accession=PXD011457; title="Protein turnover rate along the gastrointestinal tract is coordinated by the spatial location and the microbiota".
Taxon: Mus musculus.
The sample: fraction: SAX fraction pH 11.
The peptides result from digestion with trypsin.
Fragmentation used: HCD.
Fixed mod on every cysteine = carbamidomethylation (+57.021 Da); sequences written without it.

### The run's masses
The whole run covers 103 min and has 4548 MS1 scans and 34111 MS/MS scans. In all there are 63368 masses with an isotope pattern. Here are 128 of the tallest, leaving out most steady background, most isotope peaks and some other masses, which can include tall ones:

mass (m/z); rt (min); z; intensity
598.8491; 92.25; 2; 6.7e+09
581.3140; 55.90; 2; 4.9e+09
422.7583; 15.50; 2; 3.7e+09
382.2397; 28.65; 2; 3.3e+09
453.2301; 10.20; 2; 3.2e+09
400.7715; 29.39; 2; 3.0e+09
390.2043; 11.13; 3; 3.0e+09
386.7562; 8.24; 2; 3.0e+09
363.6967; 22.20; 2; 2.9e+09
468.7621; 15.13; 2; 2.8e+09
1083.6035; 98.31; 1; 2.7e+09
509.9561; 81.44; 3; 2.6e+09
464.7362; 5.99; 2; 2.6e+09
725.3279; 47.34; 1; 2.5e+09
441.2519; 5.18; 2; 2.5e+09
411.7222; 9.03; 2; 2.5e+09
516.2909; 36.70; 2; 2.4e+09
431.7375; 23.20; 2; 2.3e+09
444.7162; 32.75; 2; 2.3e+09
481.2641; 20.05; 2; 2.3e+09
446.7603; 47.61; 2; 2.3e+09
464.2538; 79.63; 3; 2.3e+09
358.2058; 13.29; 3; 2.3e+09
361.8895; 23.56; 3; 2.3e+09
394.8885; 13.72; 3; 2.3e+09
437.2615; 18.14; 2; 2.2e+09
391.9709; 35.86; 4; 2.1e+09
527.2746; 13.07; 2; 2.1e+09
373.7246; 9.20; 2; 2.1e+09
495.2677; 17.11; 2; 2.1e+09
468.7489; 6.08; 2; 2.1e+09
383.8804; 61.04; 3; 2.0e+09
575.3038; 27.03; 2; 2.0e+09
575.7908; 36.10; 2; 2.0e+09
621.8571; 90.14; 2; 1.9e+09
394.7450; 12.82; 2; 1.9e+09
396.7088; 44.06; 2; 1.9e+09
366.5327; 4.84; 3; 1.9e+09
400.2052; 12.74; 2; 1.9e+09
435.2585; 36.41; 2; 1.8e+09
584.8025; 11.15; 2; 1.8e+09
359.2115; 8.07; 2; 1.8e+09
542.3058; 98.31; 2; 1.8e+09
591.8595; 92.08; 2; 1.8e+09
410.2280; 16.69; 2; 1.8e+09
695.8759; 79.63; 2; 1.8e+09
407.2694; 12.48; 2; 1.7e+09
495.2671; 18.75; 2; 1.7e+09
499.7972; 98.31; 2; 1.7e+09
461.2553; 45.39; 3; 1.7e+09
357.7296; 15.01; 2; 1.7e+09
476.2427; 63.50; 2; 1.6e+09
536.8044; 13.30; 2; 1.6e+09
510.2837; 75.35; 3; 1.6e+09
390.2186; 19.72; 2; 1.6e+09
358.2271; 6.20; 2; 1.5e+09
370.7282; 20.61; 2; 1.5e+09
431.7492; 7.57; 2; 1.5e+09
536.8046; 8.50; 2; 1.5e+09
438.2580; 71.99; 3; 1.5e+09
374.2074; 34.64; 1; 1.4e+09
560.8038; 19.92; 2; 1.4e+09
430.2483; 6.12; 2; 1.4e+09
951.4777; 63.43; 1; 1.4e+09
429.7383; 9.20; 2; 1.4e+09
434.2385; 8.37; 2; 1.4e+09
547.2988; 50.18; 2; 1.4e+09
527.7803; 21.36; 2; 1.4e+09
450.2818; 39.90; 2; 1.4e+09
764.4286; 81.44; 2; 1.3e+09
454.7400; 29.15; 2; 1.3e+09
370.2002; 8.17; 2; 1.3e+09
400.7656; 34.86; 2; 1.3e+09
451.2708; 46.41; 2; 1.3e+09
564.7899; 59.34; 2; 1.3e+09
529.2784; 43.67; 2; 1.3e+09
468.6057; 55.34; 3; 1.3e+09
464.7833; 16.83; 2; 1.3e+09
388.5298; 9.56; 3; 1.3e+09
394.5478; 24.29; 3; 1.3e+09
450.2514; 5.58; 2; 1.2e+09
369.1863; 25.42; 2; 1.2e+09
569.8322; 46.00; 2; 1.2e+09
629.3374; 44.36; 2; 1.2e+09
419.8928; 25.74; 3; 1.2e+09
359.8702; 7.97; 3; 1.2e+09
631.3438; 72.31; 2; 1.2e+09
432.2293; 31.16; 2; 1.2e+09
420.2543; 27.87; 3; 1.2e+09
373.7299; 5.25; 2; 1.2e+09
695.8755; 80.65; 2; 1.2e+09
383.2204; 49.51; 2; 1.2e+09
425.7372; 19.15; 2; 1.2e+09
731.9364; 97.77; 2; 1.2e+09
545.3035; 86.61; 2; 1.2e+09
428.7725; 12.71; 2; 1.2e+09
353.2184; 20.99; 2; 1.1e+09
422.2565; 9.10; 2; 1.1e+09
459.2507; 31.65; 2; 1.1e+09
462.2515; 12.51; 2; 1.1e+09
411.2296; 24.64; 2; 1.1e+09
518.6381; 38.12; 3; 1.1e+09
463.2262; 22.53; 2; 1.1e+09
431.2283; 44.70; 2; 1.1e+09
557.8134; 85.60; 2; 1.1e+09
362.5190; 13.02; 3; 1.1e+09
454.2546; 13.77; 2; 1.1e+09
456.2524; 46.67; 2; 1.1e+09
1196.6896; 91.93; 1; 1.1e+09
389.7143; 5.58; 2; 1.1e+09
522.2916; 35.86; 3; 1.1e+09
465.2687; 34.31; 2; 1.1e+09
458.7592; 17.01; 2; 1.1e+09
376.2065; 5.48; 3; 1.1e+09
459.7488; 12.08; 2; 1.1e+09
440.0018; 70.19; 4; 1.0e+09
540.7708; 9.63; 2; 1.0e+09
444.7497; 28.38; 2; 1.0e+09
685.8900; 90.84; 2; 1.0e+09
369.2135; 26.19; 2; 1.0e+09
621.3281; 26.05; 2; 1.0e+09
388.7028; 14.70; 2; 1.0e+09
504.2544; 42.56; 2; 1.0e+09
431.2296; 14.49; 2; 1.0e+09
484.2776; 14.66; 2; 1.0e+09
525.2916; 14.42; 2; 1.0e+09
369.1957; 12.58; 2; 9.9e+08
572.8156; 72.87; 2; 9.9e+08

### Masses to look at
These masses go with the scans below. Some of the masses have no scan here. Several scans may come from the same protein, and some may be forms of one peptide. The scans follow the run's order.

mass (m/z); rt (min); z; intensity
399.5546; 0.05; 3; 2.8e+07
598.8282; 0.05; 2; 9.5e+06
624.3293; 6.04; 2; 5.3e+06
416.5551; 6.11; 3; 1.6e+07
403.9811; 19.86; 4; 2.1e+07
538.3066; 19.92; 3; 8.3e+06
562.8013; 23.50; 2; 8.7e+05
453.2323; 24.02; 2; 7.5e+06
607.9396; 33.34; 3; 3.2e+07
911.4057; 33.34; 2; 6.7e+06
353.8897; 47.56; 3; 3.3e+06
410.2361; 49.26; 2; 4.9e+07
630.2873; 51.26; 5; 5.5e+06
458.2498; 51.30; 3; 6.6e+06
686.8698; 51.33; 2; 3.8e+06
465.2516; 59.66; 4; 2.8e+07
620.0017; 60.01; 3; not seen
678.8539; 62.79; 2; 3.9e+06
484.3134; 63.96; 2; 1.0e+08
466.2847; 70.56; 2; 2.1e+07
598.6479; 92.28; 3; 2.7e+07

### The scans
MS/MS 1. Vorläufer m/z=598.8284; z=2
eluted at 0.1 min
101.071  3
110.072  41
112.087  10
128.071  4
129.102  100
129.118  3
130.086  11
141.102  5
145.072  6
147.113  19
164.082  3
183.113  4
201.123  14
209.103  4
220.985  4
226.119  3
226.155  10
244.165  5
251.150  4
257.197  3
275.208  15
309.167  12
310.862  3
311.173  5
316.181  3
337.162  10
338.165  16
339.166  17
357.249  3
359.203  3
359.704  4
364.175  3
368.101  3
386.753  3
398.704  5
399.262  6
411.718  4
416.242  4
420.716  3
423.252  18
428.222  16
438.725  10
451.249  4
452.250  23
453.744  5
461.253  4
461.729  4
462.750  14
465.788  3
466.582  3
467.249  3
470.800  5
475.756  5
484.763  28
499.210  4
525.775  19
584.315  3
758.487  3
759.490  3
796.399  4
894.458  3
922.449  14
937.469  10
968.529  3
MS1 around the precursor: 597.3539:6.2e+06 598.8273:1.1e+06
Leading candidate: EVQARNSHKK
Probability correct: 0.95
Next best: none found
Peaks accounted for:
101.071  3 "imm Q"
110.072  41 "imm H"
112.087  10 "imm R-NH3"
128.071  4 "?"
129.102  100 "y1-H2O"
129.118  3 "?"
130.086  11 "y1-NH3"
141.102  5 "?"
145.072  6 "?"
147.113  19 "y1"
164.082  3 "?"
183.113  4 "?"
201.123  14 "a2"
209.103  4 "?"
220.985  4 "?"
226.119  3 "?"
226.155  10 "?"
244.165  5 "?"
251.150  4 "?"
257.197  3 "y2-H2O"
275.208  15 "y2"
309.167  12 "?"
310.862  3 "?"
311.173  5 "?"
316.181  3 "?"
337.162  10 "?"
338.165  16 "?"
339.166  17 "b3-H2O"
357.249  3 "?"
359.203  3 "?"
359.704  4 "?"
364.175  3 "?"
368.101  3 "?"
386.753  3 "?"
398.704  5 "?"
399.262  6 "?"
411.718  4 "?"
416.242  4 "?"
420.716  3 "?"
423.252  18 "?"
428.222  16 "?"
438.725  10 "?"
451.249  4 "?"
452.250  23 "?"
453.744  5 "?"
461.253  4 "?"
461.729  4 "b8²⁺"
462.750  14 "?"
465.788  3 "?"
466.582  3 "?"
467.249  3 "?"
470.800  5 "?"
475.756  5 "?"
484.763  28 "?"
499.210  4 "?"
525.775  19 "b9²⁺"
584.315  3 "b5"
758.487  3 "?"
759.490  3 "?"
796.399  4 "?"
894.458  3 "a8"
922.449  14 "b8"
937.469  10 "?"
968.529  3 "y8"

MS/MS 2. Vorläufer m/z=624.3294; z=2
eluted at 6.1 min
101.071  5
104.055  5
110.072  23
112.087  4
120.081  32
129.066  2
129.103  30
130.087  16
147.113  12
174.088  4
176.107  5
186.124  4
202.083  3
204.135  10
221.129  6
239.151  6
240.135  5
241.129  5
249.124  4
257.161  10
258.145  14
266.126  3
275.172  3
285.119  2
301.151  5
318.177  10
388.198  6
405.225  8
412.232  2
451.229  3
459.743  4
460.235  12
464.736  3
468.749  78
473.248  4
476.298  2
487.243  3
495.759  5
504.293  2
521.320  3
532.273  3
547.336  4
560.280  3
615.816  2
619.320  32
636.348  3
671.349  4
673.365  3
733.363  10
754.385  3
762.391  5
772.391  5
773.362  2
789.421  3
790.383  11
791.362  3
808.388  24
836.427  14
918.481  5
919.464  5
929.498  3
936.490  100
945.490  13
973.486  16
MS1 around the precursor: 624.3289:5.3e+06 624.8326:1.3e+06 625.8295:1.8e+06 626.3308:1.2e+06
Leading candidate: NSTLRTYHQK
Probability correct: 0.98
Next best: none found
Peaks accounted for:
101.071  5 "imm Q"
104.055  5 "?"
110.072  23 "imm H"
112.087  4 "imm R-NH3"
120.081  32 "?"
129.066  2 "?"
129.103  30 "y1-H2O"
130.087  16 "y1-NH3"
147.113  12 "y1"
174.088  4 "a2"
176.107  5 "?"
186.124  4 "?"
202.083  3 "b2"
204.135  10 "?"
221.129  6 "?"
239.151  6 "?"
240.135  5 "?"
241.129  5 "?"
249.124  4 "?"
257.161  10 "y2-H2O"
258.145  14 "y2-NH3"
266.126  3 "?"
275.172  3 "y2"
285.119  2 "b3-H2O"
301.151  5 "?"
318.177  10 "?"
388.198  6 "?"
405.225  8 "?"
412.232  2 "y3"
451.229  3 "?"
459.743  4 "?"
460.235  12 "?"
464.736  3 "?"
468.749  78 "?"
473.248  4 "?"
476.298  2 "?"
487.243  3 "b8²⁺"
495.759  5 "?"
504.293  2 "?"
521.320  3 "?"
532.273  3 "?"
547.336  4 "?"
560.280  3 "?"
615.816  2 "precursor-NH3²⁺"
619.320  32 "?"
636.348  3 "?"
671.349  4 "?"
673.365  3 "b6"
733.363  10 "?"
754.385  3 "?"
762.391  5 "?"
772.391  5 "?"
773.362  2 "?"
789.421  3 "?"
790.383  11 "?"
791.362  3 "?"
808.388  24 "?"
836.427  14 "b7"
918.481  5 "?"
919.464  5 "?"
929.498  3 "?"
936.490  100 "?"
945.490  13 "a8"
973.486  16 "b8"

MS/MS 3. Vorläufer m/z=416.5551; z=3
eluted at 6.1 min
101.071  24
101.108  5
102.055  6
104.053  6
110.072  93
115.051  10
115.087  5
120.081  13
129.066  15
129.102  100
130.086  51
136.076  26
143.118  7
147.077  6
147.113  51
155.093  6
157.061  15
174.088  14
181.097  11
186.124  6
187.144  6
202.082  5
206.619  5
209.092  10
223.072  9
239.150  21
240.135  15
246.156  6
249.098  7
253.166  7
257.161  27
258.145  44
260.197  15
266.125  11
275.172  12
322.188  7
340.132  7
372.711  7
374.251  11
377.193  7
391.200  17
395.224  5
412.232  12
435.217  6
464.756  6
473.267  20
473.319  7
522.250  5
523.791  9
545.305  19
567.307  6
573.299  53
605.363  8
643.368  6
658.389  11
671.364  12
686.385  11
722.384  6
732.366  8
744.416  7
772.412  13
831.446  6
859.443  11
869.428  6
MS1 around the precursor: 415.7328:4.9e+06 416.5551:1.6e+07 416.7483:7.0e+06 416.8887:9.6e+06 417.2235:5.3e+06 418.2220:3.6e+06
Same neutral mass as scan 2, in a different charge state and at about the same time. Shared peaks include that scan's b2, y1, y2 and y3.
Leading candidate: NSTLRTYHQK
Probability correct: 0.99
Next best: none found
Peaks accounted for:
101.071  24 "imm Q"
101.108  5 "imm K"
102.055  6 "?"
104.053  6 "?"
110.072  93 "imm H"
115.051  10 "?"
115.087  5 "?"
120.081  13 "?"
129.066  15 "?"
129.102  100 "y1-H2O"
130.086  51 "y1-NH3"
136.076  26 "imm Y"
143.118  7 "?"
147.077  6 "?"
147.113  51 "y1"
155.093  6 "?"
157.061  15 "?"
174.088  14 "a2"
181.097  11 "?"
186.124  6 "?"
187.144  6 "?"
202.082  5 "b2"
206.619  5 "y3²⁺"
209.092  10 "?"
223.072  9 "?"
239.150  21 "?"
240.135  15 "?"
246.156  6 "?"
249.098  7 "?"
253.166  7 "?"
257.161  27 "y2-H2O"
258.145  44 "y2-NH3"
260.197  15 "?"
266.125  11 "?"
275.172  12 "y2"
322.188  7 "?"
340.132  7 "?"
372.711  7 "?"
374.251  11 "?"
377.193  7 "?"
391.200  17 "?"
395.224  5 "?"
412.232  12 "y3"
435.217  6 "?"
464.756  6 "y7-NH3²⁺"
473.267  20 "y7²⁺"
473.319  7 "?"
522.250  5 "?"
523.791  9 "y8²⁺"
545.305  19 "?"
567.307  6 "y9²⁺"
573.299  53 "?"
605.363  8 "?"
643.368  6 "?"
658.389  11 "?"
671.364  12 "?"
686.385  11 "?"
722.384  6 "?"
732.366  8 "?"
744.416  7 "?"
772.412  13 "?"
831.446  6 "?"
859.443  11 "?"
869.428  6 "?"

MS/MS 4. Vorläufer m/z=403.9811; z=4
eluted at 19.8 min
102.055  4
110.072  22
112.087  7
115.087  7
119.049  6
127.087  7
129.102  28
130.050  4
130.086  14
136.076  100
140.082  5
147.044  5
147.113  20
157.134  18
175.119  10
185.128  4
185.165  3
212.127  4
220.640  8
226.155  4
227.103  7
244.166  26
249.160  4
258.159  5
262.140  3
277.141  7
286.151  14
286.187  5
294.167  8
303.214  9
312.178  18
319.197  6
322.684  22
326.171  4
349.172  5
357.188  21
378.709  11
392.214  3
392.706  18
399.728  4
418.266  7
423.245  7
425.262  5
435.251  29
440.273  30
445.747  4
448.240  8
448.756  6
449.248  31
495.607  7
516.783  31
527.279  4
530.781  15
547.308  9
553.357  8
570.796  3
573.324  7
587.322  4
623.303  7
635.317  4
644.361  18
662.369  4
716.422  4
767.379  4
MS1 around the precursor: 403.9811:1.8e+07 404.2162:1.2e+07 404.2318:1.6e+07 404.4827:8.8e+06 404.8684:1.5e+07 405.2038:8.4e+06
Leading candidate: [Acetyl]-SRPSSRAIYLHRK
Probability correct: 0.99
Next best: none found
Peaks accounted for:
102.055  4 "a1"
110.072  22 "imm H"
112.087  7 "imm R-NH3"
115.087  7 "?"
119.049  6 "?"
127.087  7 "?"
129.102  28 "y1-H2O"
130.050  4 "b1"
130.086  14 "y1-NH3"
136.076  100 "imm Y"
140.082  5 "?"
147.044  5 "?"
147.113  20 "y1"
157.134  18 "int(AI-CO)"
175.119  10 "?"
185.128  4 "int(AI)"
185.165  3 "?"
212.127  4 "y3-NH3²⁺"
220.640  8 "y3²⁺"
226.155  4 "?"
227.103  7 "?"
244.166  26 "?"
249.160  4 "?"
258.159  5 "a2"
262.140  3 "b7³⁺"
277.141  7 "?"
286.151  14 "b2"
286.187  5 "y2-NH3"
294.167  8 "int(HR)"
303.214  9 "y2"
312.178  18 "?"
319.197  6 "?"
322.684  22 "?"
326.171  4 "?"
349.172  5 "?"
357.188  21 "b6²⁺"
378.709  11 "?"
392.214  3 "?"
392.706  18 "b7²⁺"
399.728  4 "precursor-NH3⁴⁺"
418.266  7 "?"
423.245  7 "y3-NH3"
425.262  5 "?"
435.251  29 "?"
440.273  30 "y3"
445.747  4 "?"
448.240  8 "?"
448.756  6 "?"
449.248  31 "b8²⁺"
495.607  7 "?"
516.783  31 "?"
527.279  4 "?"
530.781  15 "b9²⁺"
547.308  9 "?"
553.357  8 "y4"
570.796  3 "?"
573.324  7 "?"
587.322  4 "b10²⁺"
623.303  7 "?"
635.317  4 "?"
644.361  18 "?"
662.369  4 "?"
716.422  4 "y5"
767.379  4 "b7-NH3"

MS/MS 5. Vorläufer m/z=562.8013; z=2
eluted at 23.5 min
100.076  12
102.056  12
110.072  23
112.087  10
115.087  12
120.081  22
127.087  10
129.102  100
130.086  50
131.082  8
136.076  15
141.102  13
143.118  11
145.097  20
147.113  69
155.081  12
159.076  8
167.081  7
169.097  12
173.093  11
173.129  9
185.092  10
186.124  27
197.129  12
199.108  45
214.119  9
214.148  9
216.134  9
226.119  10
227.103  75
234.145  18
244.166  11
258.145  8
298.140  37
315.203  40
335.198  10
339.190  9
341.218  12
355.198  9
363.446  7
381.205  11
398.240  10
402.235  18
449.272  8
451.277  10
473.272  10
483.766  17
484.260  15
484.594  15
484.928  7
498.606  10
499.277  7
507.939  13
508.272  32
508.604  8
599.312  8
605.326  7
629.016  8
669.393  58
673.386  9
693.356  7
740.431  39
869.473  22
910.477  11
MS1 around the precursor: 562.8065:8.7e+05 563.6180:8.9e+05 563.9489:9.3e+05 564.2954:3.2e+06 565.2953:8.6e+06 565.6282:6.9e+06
Leading candidate: ASPEAPVASPAK
Probability correct: 0.99
Next best: none found
Peaks accounted for:
100.076  12 "?"
102.056  12 "imm E"
110.072  23 "?"
112.087  10 "?"
115.087  12 "?"
120.081  22 "?"
127.087  10 "?"
129.102  100 "y1-H2O"
130.086  50 "y1-NH3"
131.082  8 "a2"
136.076  15 "?"
141.102  13 "?"
143.118  11 "?"
145.097  20 "?"
147.113  69 "y1"
155.081  12 "?"
159.076  8 "b2"
167.081  7 "?"
169.097  12 "?"
173.093  11 "?"
173.129  9 "?"
185.092  10 "?"
186.124  27 "?"
197.129  12 "?"
199.108  45 "?"
214.119  9 "?"
214.148  9 "?"
216.134  9 "?"
226.119  10 "?"
227.103  75 "?"
234.145  18 "?"
244.166  11 "?"
258.145  8 "int(VAS)"
298.140  37 "int(PEA)"
315.203  40 "y3"
335.198  10 "y7²⁺"
339.190  9 "?"
341.218  12 "?"
355.198  9 "int(PVAS)"
363.446  7 "?"
381.205  11 "?"
398.240  10 "?"
402.235  18 "y4"
449.272  8 "?"
451.277  10 "?"
473.272  10 "y5"
483.766  17 "y10²⁺"
484.260  15 "?"
484.594  15 "?"
484.928  7 "?"
498.606  10 "?"
499.277  7 "?"
507.939  13 "?"
508.272  32 "?"
508.604  8 "?"
599.312  8 "?"
605.326  7 "?"
629.016  8 "?"
669.393  58 "y7"
673.386  9 "?"
693.356  7 "?"
740.431  39 "y8"
869.473  22 "y9"
910.477  11 "?"

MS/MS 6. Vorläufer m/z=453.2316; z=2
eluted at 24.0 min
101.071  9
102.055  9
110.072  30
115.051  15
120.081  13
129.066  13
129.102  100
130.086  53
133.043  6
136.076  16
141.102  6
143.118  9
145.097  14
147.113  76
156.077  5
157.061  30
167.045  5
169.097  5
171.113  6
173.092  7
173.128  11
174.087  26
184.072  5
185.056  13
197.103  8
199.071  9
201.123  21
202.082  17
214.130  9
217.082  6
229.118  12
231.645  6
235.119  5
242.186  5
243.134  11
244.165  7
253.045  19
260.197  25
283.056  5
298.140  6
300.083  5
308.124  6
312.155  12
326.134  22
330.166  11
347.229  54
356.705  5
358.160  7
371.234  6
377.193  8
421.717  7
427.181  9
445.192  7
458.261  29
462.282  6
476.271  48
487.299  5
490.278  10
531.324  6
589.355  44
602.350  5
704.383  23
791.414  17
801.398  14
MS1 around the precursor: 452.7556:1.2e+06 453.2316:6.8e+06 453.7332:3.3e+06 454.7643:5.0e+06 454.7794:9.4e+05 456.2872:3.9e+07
Leading candidate: NSDIESLK
Probability correct: 0.99
Next best: none found
Peaks accounted for:
101.071  9 "?"
102.055  9 "imm E"
110.072  30 "?"
115.051  15 "?"
120.081  13 "?"
129.066  13 "?"
129.102  100 "y1-H2O"
130.086  53 "y1-NH3"
133.043  6 "?"
136.076  16 "?"
141.102  6 "?"
143.118  9 "?"
145.097  14 "?"
147.113  76 "y1"
156.077  5 "?"
157.061  30 "?"
167.045  5 "?"
169.097  5 "?"
171.113  6 "?"
173.092  7 "?"
173.128  11 "int(SL-CO)"
174.087  26 "a2"
184.072  5 "b2-H2O"
185.056  13 "b2-NH3"
197.103  8 "?"
199.071  9 "int(ES-H2O)"
201.123  21 "int(SL)"
202.082  17 "b2"
214.130  9 "?"
217.082  6 "int(ES)"
229.118  12 "int(DI)"
231.645  6 "?"
235.119  5 "?"
242.186  5 "y2-H2O"
243.134  11 "int(IE)"
244.165  7 "?"
253.045  19 "?"
260.197  25 "y2"
283.056  5 "?"
298.140  6 "?"
300.083  5 "b3-NH3"
308.124  6 "?"
312.155  12 "int(IES-H2O)"
326.134  22 "?"
330.166  11 "int(IES)"
347.229  54 "y3"
356.705  5 "?"
358.160  7 "int(DIE)"
371.234  6 "?"
377.193  8 "?"
421.717  7 "?"
427.181  9 "?"
445.192  7 "int(SDIE)"
458.261  29 "y4-H2O"
462.282  6 "?"
476.271  48 "y4"
487.299  5 "?"
490.278  10 "?"
531.324  6 "?"
589.355  44 "y5"
602.350  5 "?"
704.383  23 "y6"
791.414  17 "y7"
801.398  14 "?"

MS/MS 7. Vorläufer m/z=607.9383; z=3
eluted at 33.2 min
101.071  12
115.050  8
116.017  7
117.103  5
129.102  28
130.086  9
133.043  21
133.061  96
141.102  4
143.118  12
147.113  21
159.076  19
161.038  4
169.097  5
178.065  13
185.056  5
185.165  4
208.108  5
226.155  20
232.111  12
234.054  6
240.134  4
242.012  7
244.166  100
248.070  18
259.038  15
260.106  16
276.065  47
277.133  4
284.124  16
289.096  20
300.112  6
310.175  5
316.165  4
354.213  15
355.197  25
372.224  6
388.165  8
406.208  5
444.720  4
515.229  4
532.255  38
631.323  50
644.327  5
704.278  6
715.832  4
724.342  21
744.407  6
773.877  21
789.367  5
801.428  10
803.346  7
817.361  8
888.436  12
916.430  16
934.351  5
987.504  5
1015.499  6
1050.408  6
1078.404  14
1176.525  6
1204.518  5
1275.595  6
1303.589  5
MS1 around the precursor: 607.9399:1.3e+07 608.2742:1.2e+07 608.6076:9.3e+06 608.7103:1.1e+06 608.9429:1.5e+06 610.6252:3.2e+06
Leading candidate: DCVCREGGSGIVCQPK
Probability correct: 0.99
Next best: none found
Peaks accounted for:
101.071  12 "imm Q"
115.050  8 "int(GG)"
116.017  7 "?"
117.103  5 "?"
129.102  28 "y1-H2O"
130.086  9 "y1-NH3"
133.043  21 "imm C(cam)"
133.061  96 "?"
141.102  4 "?"
143.118  12 "?"
147.113  21 "y1"
159.076  19 "?"
161.038  4 "?"
169.097  5 "?"
178.065  13 "?"
185.056  5 "?"
185.165  4 "?"
208.108  5 "?"
226.155  20 "y2-H2O"
232.111  12 "int(CV-CO)"
234.054  6 "?"
240.134  4 "?"
242.012  7 "?"
244.166  100 "y2"
248.070  18 "a2"
259.038  15 "?"
260.106  16 "int(CV)"
276.065  47 "b2"
277.133  4 "?"
284.124  16 "?"
289.096  20 "int(CQ)"
300.112  6 "?"
310.175  5 "?"
316.165  4 "y5²⁺"
354.213  15 "y3-H2O"
355.197  25 "y3-NH3"
372.224  6 "y3"
388.165  8 "int(VCQ)"
406.208  5 "?"
444.720  4 "?"
515.229  4 "y4-NH3"
532.255  38 "y4"
631.323  50 "y5"
644.327  5 "y12²⁺"
704.278  6 "?"
715.832  4 "y13-NH3²⁺"
724.342  21 "y13²⁺"
744.407  6 "y6"
773.877  21 "y14²⁺"
789.367  5 "?"
801.428  10 "y7"
803.346  7 "?"
817.361  8 "?"
888.436  12 "?"
916.430  16 "?"
934.351  5 "b8"
987.504  5 "?"
1015.499  6 "?"
1050.408  6 "a10"
1078.404  14 "b10"
1176.525  6 "?"
1204.518  5 "?"
1275.595  6 "?"
1303.589  5 "?"

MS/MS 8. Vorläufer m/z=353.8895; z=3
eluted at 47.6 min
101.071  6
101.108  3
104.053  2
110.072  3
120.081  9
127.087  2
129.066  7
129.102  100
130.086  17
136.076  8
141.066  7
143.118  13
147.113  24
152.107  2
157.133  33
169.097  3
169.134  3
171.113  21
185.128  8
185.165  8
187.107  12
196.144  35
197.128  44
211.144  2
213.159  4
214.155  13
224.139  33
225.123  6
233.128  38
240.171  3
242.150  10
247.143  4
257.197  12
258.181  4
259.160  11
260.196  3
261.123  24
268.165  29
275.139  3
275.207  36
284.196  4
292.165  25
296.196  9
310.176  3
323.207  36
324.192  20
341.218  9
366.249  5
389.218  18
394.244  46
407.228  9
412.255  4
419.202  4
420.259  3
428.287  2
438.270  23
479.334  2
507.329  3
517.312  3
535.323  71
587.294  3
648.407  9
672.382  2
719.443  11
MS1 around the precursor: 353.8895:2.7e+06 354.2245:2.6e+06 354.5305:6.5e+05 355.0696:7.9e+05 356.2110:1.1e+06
Leading candidate: QLVALPYKK
Probability correct: 0.99
Next best: none found
Peaks accounted for:
101.071  6 "a1"
101.108  3 "imm K"
104.053  2 "?"
110.072  3 "?"
120.081  9 "?"
127.087  2 "?"
129.066  7 "?"
129.102  100 "y1-H2O"
130.086  17 "y1-NH3"
136.076  8 "imm Y"
141.066  7 "?"
143.118  13 "int(VA-CO)"
147.113  24 "y1"
152.107  2 "?"
157.133  33 "int(AL-CO)"
169.097  3 "?"
169.134  3 "?"
171.113  21 "int(VA)"
185.128  8 "int(AL)"
185.165  8 "int(LV-CO)"
187.107  12 "?"
196.144  35 "?"
197.128  44 "?"
211.144  2 "int(LP)"
213.159  4 "int(LV)"
214.155  13 "a2"
224.139  33 "b2-H2O"
225.123  6 "b2-NH3"
233.128  38 "int(PY-CO)"
240.171  3 "?"
242.150  10 "b2"
247.143  4 "?"
257.197  12 "y2-H2O"
258.181  4 "y2-NH3"
259.160  11 "?"
260.196  3 "?"
261.123  24 "int(PY)"
268.165  29 "y4²⁺"
275.139  3 "?"
275.207  36 "y2"
284.196  4 "int(LVA)"
292.165  25 "int(YK)"
296.196  9 "?"
310.176  3 "?"
323.207  36 "b3-H2O"
324.192  20 "b3-NH3"
341.218  9 "b3"
366.249  5 "?"
389.218  18 "int(PYK)"
394.244  46 "b4-H2O"
407.228  9 "?"
412.255  4 "b4"
419.202  4 "?"
420.259  3 "y3-H2O"
428.287  2 "?"
438.270  23 "y3"
479.334  2 "?"
507.329  3 "b5-H2O"
517.312  3 "y4-H2O"
535.323  71 "y4"
587.294  3 "?"
648.407  9 "y5"
672.382  2 "?"
719.443  11 "y6"

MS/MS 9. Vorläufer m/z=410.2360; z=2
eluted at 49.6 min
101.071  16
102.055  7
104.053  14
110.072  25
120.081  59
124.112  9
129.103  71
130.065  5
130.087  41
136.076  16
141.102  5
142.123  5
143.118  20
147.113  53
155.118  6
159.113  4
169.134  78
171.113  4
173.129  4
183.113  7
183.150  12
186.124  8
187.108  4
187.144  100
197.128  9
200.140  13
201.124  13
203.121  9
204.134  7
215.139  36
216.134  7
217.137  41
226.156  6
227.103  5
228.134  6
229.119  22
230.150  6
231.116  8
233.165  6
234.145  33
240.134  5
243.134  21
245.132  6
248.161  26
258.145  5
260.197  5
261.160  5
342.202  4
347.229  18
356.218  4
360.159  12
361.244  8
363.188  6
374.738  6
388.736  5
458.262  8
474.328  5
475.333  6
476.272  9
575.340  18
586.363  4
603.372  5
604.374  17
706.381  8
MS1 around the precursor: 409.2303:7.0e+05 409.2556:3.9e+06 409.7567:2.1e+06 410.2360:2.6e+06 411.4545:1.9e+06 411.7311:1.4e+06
Leading candidate: LMVELSK
Probability correct: 0.80
Next best: MLVELSK (0.05)
Peaks accounted for, taking the likeliest candidate:
101.071  16 "?"
102.055  7 "imm E"
104.053  14 "imm M"
110.072  25 "?"
120.081  59 "?"
124.112  9 "?"
129.103  71 "y1-H2O"
130.065  5 "?"
130.087  41 "y1-NH3"
136.076  16 "?"
141.102  5 "?"
142.123  5 "?"
143.118  20 "?"
147.113  53 "y1"
155.118  6 "?"
159.113  4 "?"
169.134  78 "?"
171.113  4 "?"
173.129  4 "?"
183.113  7 "?"
183.150  12 "?"
186.124  8 "?"
187.108  4 "?"
187.144  100 "?"
197.128  9 "?"
200.140  13 "?"
201.124  13 "?"
203.121  9 "?"
204.134  7 "?"
215.139  36 "?"
216.134  7 "y2-H2O"
217.137  41 "a2"
226.156  6 "?"
227.103  5 "?"
228.134  6 "?"
229.119  22 "?"
230.150  6 "?"
231.116  8 "?"
233.165  6 "?"
234.145  33 "y2"
240.134  5 "?"
243.134  21 "?"
245.132  6 "b2"
248.161  26 "?"
258.145  5 "?"
260.197  5 "?"
261.160  5 "?"
342.202  4 "int(VEL)"
347.229  18 "y3"
356.218  4 "?"
360.159  12 "int(MVE)"
361.244  8 "?"
363.188  6 "?"
374.738  6 "?"
388.736  5 "?"
458.262  8 "y4-H2O"
474.328  5 "?"
475.333  6 "?"
476.272  9 "y4"
575.340  18 "y5"
586.363  4 "?"
603.372  5 "?"
604.374  17 "?"
706.381  8 "y6"

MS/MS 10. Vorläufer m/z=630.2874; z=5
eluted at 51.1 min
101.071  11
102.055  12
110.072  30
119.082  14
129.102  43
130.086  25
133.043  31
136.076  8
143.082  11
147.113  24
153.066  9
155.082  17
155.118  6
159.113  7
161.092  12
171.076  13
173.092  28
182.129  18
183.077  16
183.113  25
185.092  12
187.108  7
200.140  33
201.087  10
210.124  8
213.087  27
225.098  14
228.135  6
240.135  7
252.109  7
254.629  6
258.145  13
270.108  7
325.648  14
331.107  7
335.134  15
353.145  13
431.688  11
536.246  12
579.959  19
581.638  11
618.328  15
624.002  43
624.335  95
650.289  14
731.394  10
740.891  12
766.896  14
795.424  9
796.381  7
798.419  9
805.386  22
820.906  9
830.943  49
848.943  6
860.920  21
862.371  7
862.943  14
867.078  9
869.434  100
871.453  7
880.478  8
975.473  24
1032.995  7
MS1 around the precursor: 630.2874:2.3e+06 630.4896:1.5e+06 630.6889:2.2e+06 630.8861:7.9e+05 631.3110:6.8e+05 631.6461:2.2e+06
Leading candidate: EASTCPDVSHNPDPCSLNPHRRSWAEK
Probability correct: 0.90
Next best: none found
Peaks accounted for:
101.071  11 "?"
102.055  12 "a1"
110.072  30 "imm H"
119.082  14 "?"
129.102  43 "y1-H2O"
130.086  25 "y1-NH3"
133.043  31 "imm C(cam)"
136.076  8 "?"
143.082  11 "?"
147.113  24 "y1"
153.066  9 "?"
155.082  17 "?"
155.118  6 "?"
159.113  7 "?"
161.092  12 "?"
171.076  13 "?"
173.092  28 "a2"
182.129  18 "?"
183.077  16 "b2-H2O"
183.113  25 "?"
185.092  12 "?"
187.108  7 "?"
200.140  33 "?"
201.087  10 "b2"
210.124  8 "?"
213.087  27 "?"
225.098  14 "?"
228.135  6 "?"
240.135  7 "?"
252.109  7 "?"
254.629  6 "?"
258.145  13 "y2-H2O"
270.108  7 "b3-H2O"
325.648  14 "?"
331.107  7 "?"
335.134  15 "?"
353.145  13 "?"
431.688  11 "?"
536.246  12 "int(PDVSH)"
579.959  19 "y14³⁺"
581.638  11 "?"
618.328  15 "?"
624.002  43 "?"
624.335  95 "?"
650.289  14 "int(PDVSHN)"
731.394  10 "?"
740.891  12 "y12²⁺"
766.896  14 "?"
795.424  9 "?"
796.381  7 "y20³⁺"
798.419  9 "?"
805.386  22 "?"
820.906  9 "y13²⁺"
830.943  49 "?"
848.943  6 "?"
860.920  21 "y14-NH3²⁺"
862.371  7 "?"
862.943  14 "?"
867.078  9 "y22³⁺"
869.434  100 "y14²⁺"
871.453  7 "?"
880.478  8 "?"
975.473  24 "y16²⁺"
1032.995  7 "?"

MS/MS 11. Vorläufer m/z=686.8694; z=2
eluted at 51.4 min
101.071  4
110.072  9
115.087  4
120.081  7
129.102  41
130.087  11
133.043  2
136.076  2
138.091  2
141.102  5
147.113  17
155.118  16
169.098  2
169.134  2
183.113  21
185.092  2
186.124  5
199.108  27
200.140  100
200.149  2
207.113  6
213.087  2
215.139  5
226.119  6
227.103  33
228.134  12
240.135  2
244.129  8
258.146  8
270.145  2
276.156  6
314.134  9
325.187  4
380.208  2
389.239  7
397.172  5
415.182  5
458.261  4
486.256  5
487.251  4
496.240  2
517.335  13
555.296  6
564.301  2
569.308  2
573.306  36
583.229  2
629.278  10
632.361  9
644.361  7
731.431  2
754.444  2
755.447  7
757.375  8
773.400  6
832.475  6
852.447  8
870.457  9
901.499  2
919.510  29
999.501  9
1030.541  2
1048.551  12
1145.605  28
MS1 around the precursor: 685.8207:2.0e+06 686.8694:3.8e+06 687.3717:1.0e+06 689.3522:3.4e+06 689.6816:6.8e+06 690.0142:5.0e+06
Leading candidate: NLPESTVDKLEK
Probability correct: 0.99
Next best: none found
Peaks accounted for:
101.071  4 "?"
110.072  9 "?"
115.087  4 "?"
120.081  7 "?"
129.102  41 "y1-H2O"
130.087  11 "y1-NH3"
133.043  2 "?"
136.076  2 "?"
138.091  2 "?"
141.102  5 "?"
147.113  17 "y1"
155.118  16 "?"
169.098  2 "?"
169.134  2 "?"
183.113  21 "?"
185.092  2 "?"
186.124  5 "?"
199.108  27 "int(PE-CO)"
200.140  100 "a2"
200.149  2 "?"
207.113  6 "?"
213.087  2 "?"
215.139  5 "?"
226.119  6 "?"
227.103  33 "int(PE)"
228.134  12 "b2"
240.135  2 "?"
244.129  8 "int(DK)"
258.146  8 "y2-H2O"
270.145  2 "?"
276.156  6 "y2"
314.134  9 "int(PES)"
325.187  4 "b3"
380.208  2 "?"
389.239  7 "y3"
397.172  5 "?"
415.182  5 "int(PEST)"
458.261  4 "?"
486.256  5 "int(DKLE)"
487.251  4 "?"
496.240  2 "?"
517.335  13 "y4"
555.296  6 "?"
564.301  2 "y10-H2O²⁺"
569.308  2 "?"
573.306  36 "y10²⁺"
583.229  2 "?"
629.278  10 "int(PESTVD)"
632.361  9 "y5"
644.361  7 "?"
731.431  2 "y6"
754.444  2 "?"
755.447  7 "?"
757.375  8 "?"
773.400  6 "?"
832.475  6 "y7"
852.447  8 "?"
870.457  9 "?"
901.499  2 "y8-H2O"
919.510  29 "y8"
999.501  9 "?"
1030.541  2 "y9-H2O"
1048.551  12 "y9"
1145.605  28 "y10"

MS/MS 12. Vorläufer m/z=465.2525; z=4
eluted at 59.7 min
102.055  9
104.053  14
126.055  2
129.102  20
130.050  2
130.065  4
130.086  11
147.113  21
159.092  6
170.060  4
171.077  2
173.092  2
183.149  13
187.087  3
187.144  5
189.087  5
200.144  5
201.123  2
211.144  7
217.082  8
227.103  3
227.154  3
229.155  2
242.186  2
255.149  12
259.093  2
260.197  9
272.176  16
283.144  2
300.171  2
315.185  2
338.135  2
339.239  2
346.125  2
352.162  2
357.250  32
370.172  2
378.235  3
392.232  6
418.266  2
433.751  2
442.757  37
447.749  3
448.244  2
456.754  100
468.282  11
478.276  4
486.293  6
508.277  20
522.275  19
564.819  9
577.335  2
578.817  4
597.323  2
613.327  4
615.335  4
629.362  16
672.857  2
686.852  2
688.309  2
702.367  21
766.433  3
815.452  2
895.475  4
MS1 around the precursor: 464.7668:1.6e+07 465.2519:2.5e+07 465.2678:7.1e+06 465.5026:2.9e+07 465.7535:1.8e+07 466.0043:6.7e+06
Leading candidate: ATLRRGAGEMLSEEPLK
Probability correct: 0.99
Next best: none found
Peaks accounted for:
102.055  9 "imm E"
104.053  14 "imm M"
126.055  2 "?"
129.102  20 "y1-H2O"
130.050  2 "?"
130.065  4 "?"
130.086  11 "y1-NH3"
147.113  21 "y1"
159.092  6 "?"
170.060  4 "?"
171.077  2 "?"
173.092  2 "b2"
183.149  13 "int(PL-CO)"
187.087  3 "?"
187.144  5 "?"
189.087  5 "int(SE-CO)"
200.144  5 "?"
201.123  2 "int(LS)"
211.144  7 "int(PL)"
217.082  8 "int(SE)"
227.103  3 "int(EP)"
227.154  3 "?"
229.155  2 "?"
242.186  2 "y2-H2O"
255.149  12 "?"
259.093  2 "int(EE)"
260.197  9 "y2"
272.176  16 "?"
283.144  2 "?"
300.171  2 "?"
315.185  2 "?"
338.135  2 "?"
339.239  2 "y3-H2O"
346.125  2 "int(SEE)"
352.162  2 "?"
357.250  32 "y3"
370.172  2 "?"
378.235  3 "?"
392.232  6 "b8²⁺"
418.266  2 "?"
433.751  2 "?"
442.757  37 "?"
447.749  3 "b9-H2O²⁺"
448.244  2 "b9-NH3²⁺"
456.754  100 "b9²⁺"
468.282  11 "y4-H2O"
478.276  4 "?"
486.293  6 "y4"
508.277  20 "?"
522.275  19 "b10²⁺"
564.819  9 "?"
577.335  2 "?"
578.817  4 "b11²⁺"
597.323  2 "y5-H2O"
613.327  4 "b12-H2O²⁺"
615.335  4 "y5"
629.362  16 "?"
672.857  2 "?"
686.852  2 "b13²⁺"
688.309  2 "?"
702.367  21 "y6"
766.433  3 "b8-NH3"
815.452  2 "y7"
895.475  4 "b9-NH3"

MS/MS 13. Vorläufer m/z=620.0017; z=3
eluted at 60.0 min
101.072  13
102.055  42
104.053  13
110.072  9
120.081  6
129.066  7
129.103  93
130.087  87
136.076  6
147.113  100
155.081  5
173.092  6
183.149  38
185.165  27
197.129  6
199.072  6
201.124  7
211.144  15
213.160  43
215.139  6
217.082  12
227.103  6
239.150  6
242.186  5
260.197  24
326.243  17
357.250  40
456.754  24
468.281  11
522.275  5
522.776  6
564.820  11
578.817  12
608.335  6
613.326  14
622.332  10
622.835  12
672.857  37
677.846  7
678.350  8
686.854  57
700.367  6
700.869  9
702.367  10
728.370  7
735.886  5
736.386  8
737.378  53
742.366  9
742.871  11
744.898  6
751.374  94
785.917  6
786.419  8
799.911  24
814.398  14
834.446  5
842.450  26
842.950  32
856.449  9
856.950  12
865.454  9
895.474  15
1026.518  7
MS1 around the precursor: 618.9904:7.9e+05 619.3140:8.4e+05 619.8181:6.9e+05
Same neutral mass as scan 12, in a different charge state and at about the same time. Shared peaks include that scan's b9²⁺, b10²⁺, b11²⁺, b13²⁺, y1, y2, y3 and y6.
Leading candidate: ATLRRGAGEMLSEEPLK
Probability correct: 0.99
Next best: none found
Peaks accounted for:
101.072  13 "int(GA-CO)"
102.055  42 "imm E"
104.053  13 "imm M"
110.072  9 "?"
120.081  6 "?"
129.066  7 "int(GA)"
129.103  93 "y1-H2O"
130.087  87 "y1-NH3"
136.076  6 "?"
147.113  100 "y1"
155.081  5 "b2-H2O"
173.092  6 "b2"
183.149  38 "int(PL-CO)"
185.165  27 "?"
197.129  6 "int(TL-H2O)"
199.072  6 "int(SE-H2O)"
201.124  7 "int(LS)"
211.144  15 "int(PL)"
213.160  43 "?"
215.139  6 "int(TL)"
217.082  12 "int(SE)"
227.103  6 "int(EP)"
239.150  6 "?"
242.186  5 "y2-H2O"
260.197  24 "y2"
326.243  17 "?"
357.250  40 "y3"
456.754  24 "b9²⁺"
468.281  11 "y4-H2O"
522.275  5 "b10²⁺"
522.776  6 "b10²⁺ M+1"
564.820  11 "?"
578.817  12 "b11²⁺"
608.335  6 "?"
613.326  14 "b12-H2O²⁺"
622.332  10 "b12²⁺"
622.835  12 "b12²⁺ M+1"
672.857  37 "?"
677.846  7 "b13-H2O²⁺"
678.350  8 "b13-H2O²⁺ M+1"
686.854  57 "b13²⁺"
700.367  6 "?"
700.869  9 "?"
702.367  10 "y6"
728.370  7 "?"
735.886  5 "?"
736.386  8 "?"
737.378  53 "?"
742.366  9 "b14-H2O²⁺"
742.871  11 "b14-H2O²⁺ M+1"
744.898  6 "?"
751.374  94 "b14²⁺"
785.917  6 "?"
786.419  8 "?"
799.911  24 "?"
814.398  14 "?"
834.446  5 "y15-H2O²⁺"
842.450  26 "?"
842.950  32 "?"
856.449  9 "b16²⁺"
856.950  12 "b16²⁺ M+1"
865.454  9 "?"
895.474  15 "b9-NH3"
1026.518  7 "b10-NH3"

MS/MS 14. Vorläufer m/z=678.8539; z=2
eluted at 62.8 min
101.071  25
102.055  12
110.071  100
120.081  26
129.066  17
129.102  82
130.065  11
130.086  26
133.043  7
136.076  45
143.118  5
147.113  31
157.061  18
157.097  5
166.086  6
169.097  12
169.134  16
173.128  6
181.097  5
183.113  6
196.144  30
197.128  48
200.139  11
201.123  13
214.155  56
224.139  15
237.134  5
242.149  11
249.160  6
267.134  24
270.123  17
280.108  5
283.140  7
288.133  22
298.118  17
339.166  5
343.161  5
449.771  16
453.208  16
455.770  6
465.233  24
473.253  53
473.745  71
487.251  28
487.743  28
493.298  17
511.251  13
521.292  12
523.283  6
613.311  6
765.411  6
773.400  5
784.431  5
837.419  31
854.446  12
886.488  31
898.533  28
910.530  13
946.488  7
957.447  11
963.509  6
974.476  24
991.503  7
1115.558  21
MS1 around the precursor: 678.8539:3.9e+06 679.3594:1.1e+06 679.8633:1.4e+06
Leading candidate: QINDIRNHVTF
Probability correct: 0.99
Next best: none found
Peaks accounted for:
101.071  25 "a1"
102.055  12 "?"
110.071  100 "imm H"
120.081  26 "imm F"
129.066  17 "?"
129.102  82 "?"
130.065  11 "?"
130.086  26 "?"
133.043  7 "?"
136.076  45 "?"
143.118  5 "?"
147.113  31 "?"
157.061  18 "?"
157.097  5 "?"
166.086  6 "y1"
169.097  12 "?"
169.134  16 "?"
173.128  6 "?"
181.097  5 "?"
183.113  6 "?"
196.144  30 "?"
197.128  48 "?"
200.139  11 "?"
201.123  13 "?"
214.155  56 "a2"
224.139  15 "b2-H2O"
237.134  5 "?"
242.149  11 "b2"
249.160  6 "?"
267.134  24 "y2"
270.123  17 "?"
280.108  5 "?"
283.140  7 "?"
288.133  22 "?"
298.118  17 "?"
339.166  5 "b3-NH3"
343.161  5 "int(IND)"
449.771  16 "?"
453.208  16 "b4-H2O"
455.770  6 "?"
465.233  24 "?"
473.253  53 "?"
473.745  71 "?"
487.251  28 "b8-H2O²⁺"
487.743  28 "b8-NH3²⁺"
493.298  17 "?"
511.251  13 "?"
521.292  12 "int(IRNH)"
523.283  6 "?"
613.311  6 "?"
765.411  6 "?"
773.400  5 "y6"
784.431  5 "?"
837.419  31 "b7-NH3"
854.446  12 "b7"
886.488  31 "y7"
898.533  28 "?"
910.530  13 "?"
946.488  7 "?"
957.447  11 "?"
963.509  6 "a8"
974.476  24 "b8-NH3"
991.503  7 "b8"
1115.558  21 "y9"

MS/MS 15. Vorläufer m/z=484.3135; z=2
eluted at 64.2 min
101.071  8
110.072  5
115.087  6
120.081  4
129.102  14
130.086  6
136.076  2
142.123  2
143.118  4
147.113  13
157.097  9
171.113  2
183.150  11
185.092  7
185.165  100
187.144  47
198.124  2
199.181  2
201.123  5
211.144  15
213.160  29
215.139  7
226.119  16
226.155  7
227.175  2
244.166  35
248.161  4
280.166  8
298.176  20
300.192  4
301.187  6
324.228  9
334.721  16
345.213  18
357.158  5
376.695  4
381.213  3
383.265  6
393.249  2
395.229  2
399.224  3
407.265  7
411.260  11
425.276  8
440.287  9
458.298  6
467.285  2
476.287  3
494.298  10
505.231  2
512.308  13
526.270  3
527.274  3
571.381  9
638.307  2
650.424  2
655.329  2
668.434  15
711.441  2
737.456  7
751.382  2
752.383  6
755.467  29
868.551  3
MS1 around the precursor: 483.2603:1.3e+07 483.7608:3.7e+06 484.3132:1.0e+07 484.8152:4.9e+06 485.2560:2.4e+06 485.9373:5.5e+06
Leading candidate: VISPLLTPK
Probability correct: 0.99
Next best: none found
Peaks accounted for:
101.071  8 "?"
110.072  5 "?"
115.087  6 "?"
120.081  4 "?"
129.102  14 "y1-H2O"
130.086  6 "y1-NH3"
136.076  2 "?"
142.123  2 "?"
143.118  4 "?"
147.113  13 "y1"
157.097  9 "int(SP-CO)"
171.113  2 "?"
183.150  11 "int(PL-CO)"
185.092  7 "int(SP)"
185.165  100 "a2"
187.144  47 "int(LT-CO)"
198.124  2 "?"
199.181  2 "int(LL-CO)"
201.123  5 "int(IS)"
211.144  15 "int(PL)"
213.160  29 "b2"
215.139  7 "int(LT)"
226.119  16 "?"
226.155  7 "y2-H2O"
227.175  2 "int(LL)"
244.166  35 "y2"
248.161  4 "?"
280.166  8 "int(ISP-H2O)"
298.176  20 "int(ISP)"
300.192  4 "b3"
301.187  6 "?"
324.228  9 "int(PLL)"
334.721  16 "y6²⁺"
345.213  18 "y3"
357.158  5 "?"
376.695  4 "?"
381.213  3 "?"
383.265  6 "?"
393.249  2 "?"
395.229  2 "?"
399.224  3 "?"
407.265  7 "?"
411.260  11 "int(ISPL)"
425.276  8 "int(PLLT)"
440.287  9 "y4-H2O"
458.298  6 "y4"
467.285  2 "?"
476.287  3 "?"
494.298  10 "?"
505.231  2 "?"
512.308  13 "?"
526.270  3 "?"
527.274  3 "?"
571.381  9 "y5"
638.307  2 "?"
650.424  2 "y6-H2O"
655.329  2 "?"
668.434  15 "y6"
711.441  2 "?"
737.456  7 "y7-H2O"
751.382  2 "?"
752.383  6 "?"
755.467  29 "y7"
868.551  3 "y8"

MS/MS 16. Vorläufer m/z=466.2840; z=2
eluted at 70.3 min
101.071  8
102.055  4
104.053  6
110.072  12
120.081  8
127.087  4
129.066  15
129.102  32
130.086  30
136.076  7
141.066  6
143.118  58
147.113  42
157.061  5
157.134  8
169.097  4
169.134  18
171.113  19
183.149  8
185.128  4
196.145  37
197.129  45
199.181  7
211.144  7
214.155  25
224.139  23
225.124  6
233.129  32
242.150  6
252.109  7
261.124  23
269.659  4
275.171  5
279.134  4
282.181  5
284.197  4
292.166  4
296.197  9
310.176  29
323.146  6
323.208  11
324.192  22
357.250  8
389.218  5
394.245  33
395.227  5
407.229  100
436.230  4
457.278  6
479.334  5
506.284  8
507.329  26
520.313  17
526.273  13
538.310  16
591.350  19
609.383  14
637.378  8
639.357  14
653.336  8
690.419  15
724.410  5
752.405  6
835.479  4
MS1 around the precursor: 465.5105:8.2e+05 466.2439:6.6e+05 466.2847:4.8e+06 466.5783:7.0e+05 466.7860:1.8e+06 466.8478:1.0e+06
Against scan 8, this peptide measures about 128.09 Da lighter. Recurring here: scan 8's b2 and y1. Shifted by that mass: that scan's y3 to 310.176 (y2 here), y4 to 407.229 (y3 here), y5 to 520.313 (y4 here), y6 to 591.350 (y5 here).
Leading candidate: QLVALPYK
Probability correct: 0.99
Next best: none found
Peaks accounted for:
101.071  8 "a1"
102.055  4 "?"
104.053  6 "?"
110.072  12 "?"
120.081  8 "?"
127.087  4 "?"
129.066  15 "?"
129.102  32 "y1-H2O"
130.086  30 "y1-NH3"
136.076  7 "imm Y"
141.066  6 "?"
143.118  58 "int(VA-CO)"
147.113  42 "y1"
157.061  5 "?"
157.134  8 "int(AL-CO)"
169.097  4 "?"
169.134  18 "?"
171.113  19 "int(VA)"
183.149  8 "int(LP-CO)"
185.128  4 "int(AL)"
196.145  37 "?"
197.129  45 "?"
199.181  7 "?"
211.144  7 "int(LP)"
214.155  25 "a2"
224.139  23 "b2-H2O"
225.124  6 "b2-NH3"
233.129  32 "int(PY-CO)"
242.150  6 "b2"
252.109  7 "?"
261.124  23 "int(PY)"
269.659  4 "?"
275.171  5 "?"
279.134  4 "?"
282.181  5 "int(ALP)"
284.197  4 "int(LVA)"
292.166  4 "y2-H2O"
296.197  9 "?"
310.176  29 "y2"
323.146  6 "?"
323.208  11 "b3-H2O"
324.192  22 "b3-NH3"
357.250  8 "?"
389.218  5 "y3-H2O"
394.245  33 "b4-H2O"
395.227  5 "b4-NH3"
407.229  100 "y3"
436.230  4 "?"
457.278  6 "precursor-H2O²⁺"
479.334  5 "?"
506.284  8 "?"
507.329  26 "b5-H2O"
520.313  17 "y4"
526.273  13 "?"
538.310  16 "?"
591.350  19 "y5"
609.383  14 "?"
637.378  8 "?"
639.357  14 "?"
653.336  8 "?"
690.419  15 "y6"
724.410  5 "?"
752.405  6 "?"
835.479  4 "?"

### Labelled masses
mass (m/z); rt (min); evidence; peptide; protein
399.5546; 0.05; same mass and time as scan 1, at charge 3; EVQARNSHKK; Eps8l3
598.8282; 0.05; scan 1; EVQARNSHKK; Eps8l3
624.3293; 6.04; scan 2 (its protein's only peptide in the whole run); NSTLRTYHQK; Snap29 (rests on one peptide)
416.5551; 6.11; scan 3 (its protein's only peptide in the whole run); NSTLRTYHQK; Snap29 (rests on one peptide)
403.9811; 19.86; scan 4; [Acetyl]-SRPSSRAIYLHRK; Eps8l3
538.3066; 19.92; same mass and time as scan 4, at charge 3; [Acetyl]-SRPSSRAIYLHRK; Eps8l3
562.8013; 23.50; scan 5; ASPEAPVASPAK; Pdzd2
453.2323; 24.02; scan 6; NSDIESLK; Erap1
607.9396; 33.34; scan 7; DCVCREGGSGIVCQPK; Muc2
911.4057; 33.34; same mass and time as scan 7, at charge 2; DCVCREGGSGIVCQPK; Muc2
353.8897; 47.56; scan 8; QLVALPYKK; Muc2
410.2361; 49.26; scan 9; LMVELSK (uncertain); Cct5, if the peptide is right
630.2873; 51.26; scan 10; EASTCPDVSHNPDPCSLNPHRRSWAEK; Muc2
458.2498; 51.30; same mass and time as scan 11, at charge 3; NLPESTVDKLEK; Lpin3
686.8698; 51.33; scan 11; NLPESTVDKLEK; Lpin3
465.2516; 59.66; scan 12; ATLRRGAGEMLSEEPLK; Erap1
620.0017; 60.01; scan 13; ATLRRGAGEMLSEEPLK; Erap1
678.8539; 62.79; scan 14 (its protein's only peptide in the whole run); QINDIRNHVTF; Nup88 (rests on one peptide)
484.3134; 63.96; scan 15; VISPLLTPK; Eps8l3
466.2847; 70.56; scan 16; QLVALPYK; Muc2
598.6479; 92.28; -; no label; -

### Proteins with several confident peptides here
- Scans 1, 4 and 15: 3 peptides of Epidermal growth factor receptor kinase substrate 8-like protein 3 (Eps8l3, Q91WL0). These scans cover residues 2-14, 265-274 and 346-354 of its 600 residues.
- Scans 6, 12 and 13: 2 peptides of Endoplasmic reticulum aminopeptidase 1 (Erap1, Q9EQH2). These scans cover residues 22-29 and 94-110 of its 930 residues.
- Scans 7, 8, 10 and 16: 4 peptides of Mucin-2 (Muc2, Q80Z19). These scans cover residues 1021-1047, 3968-3976 and 4233-4248 of its 4576 residues.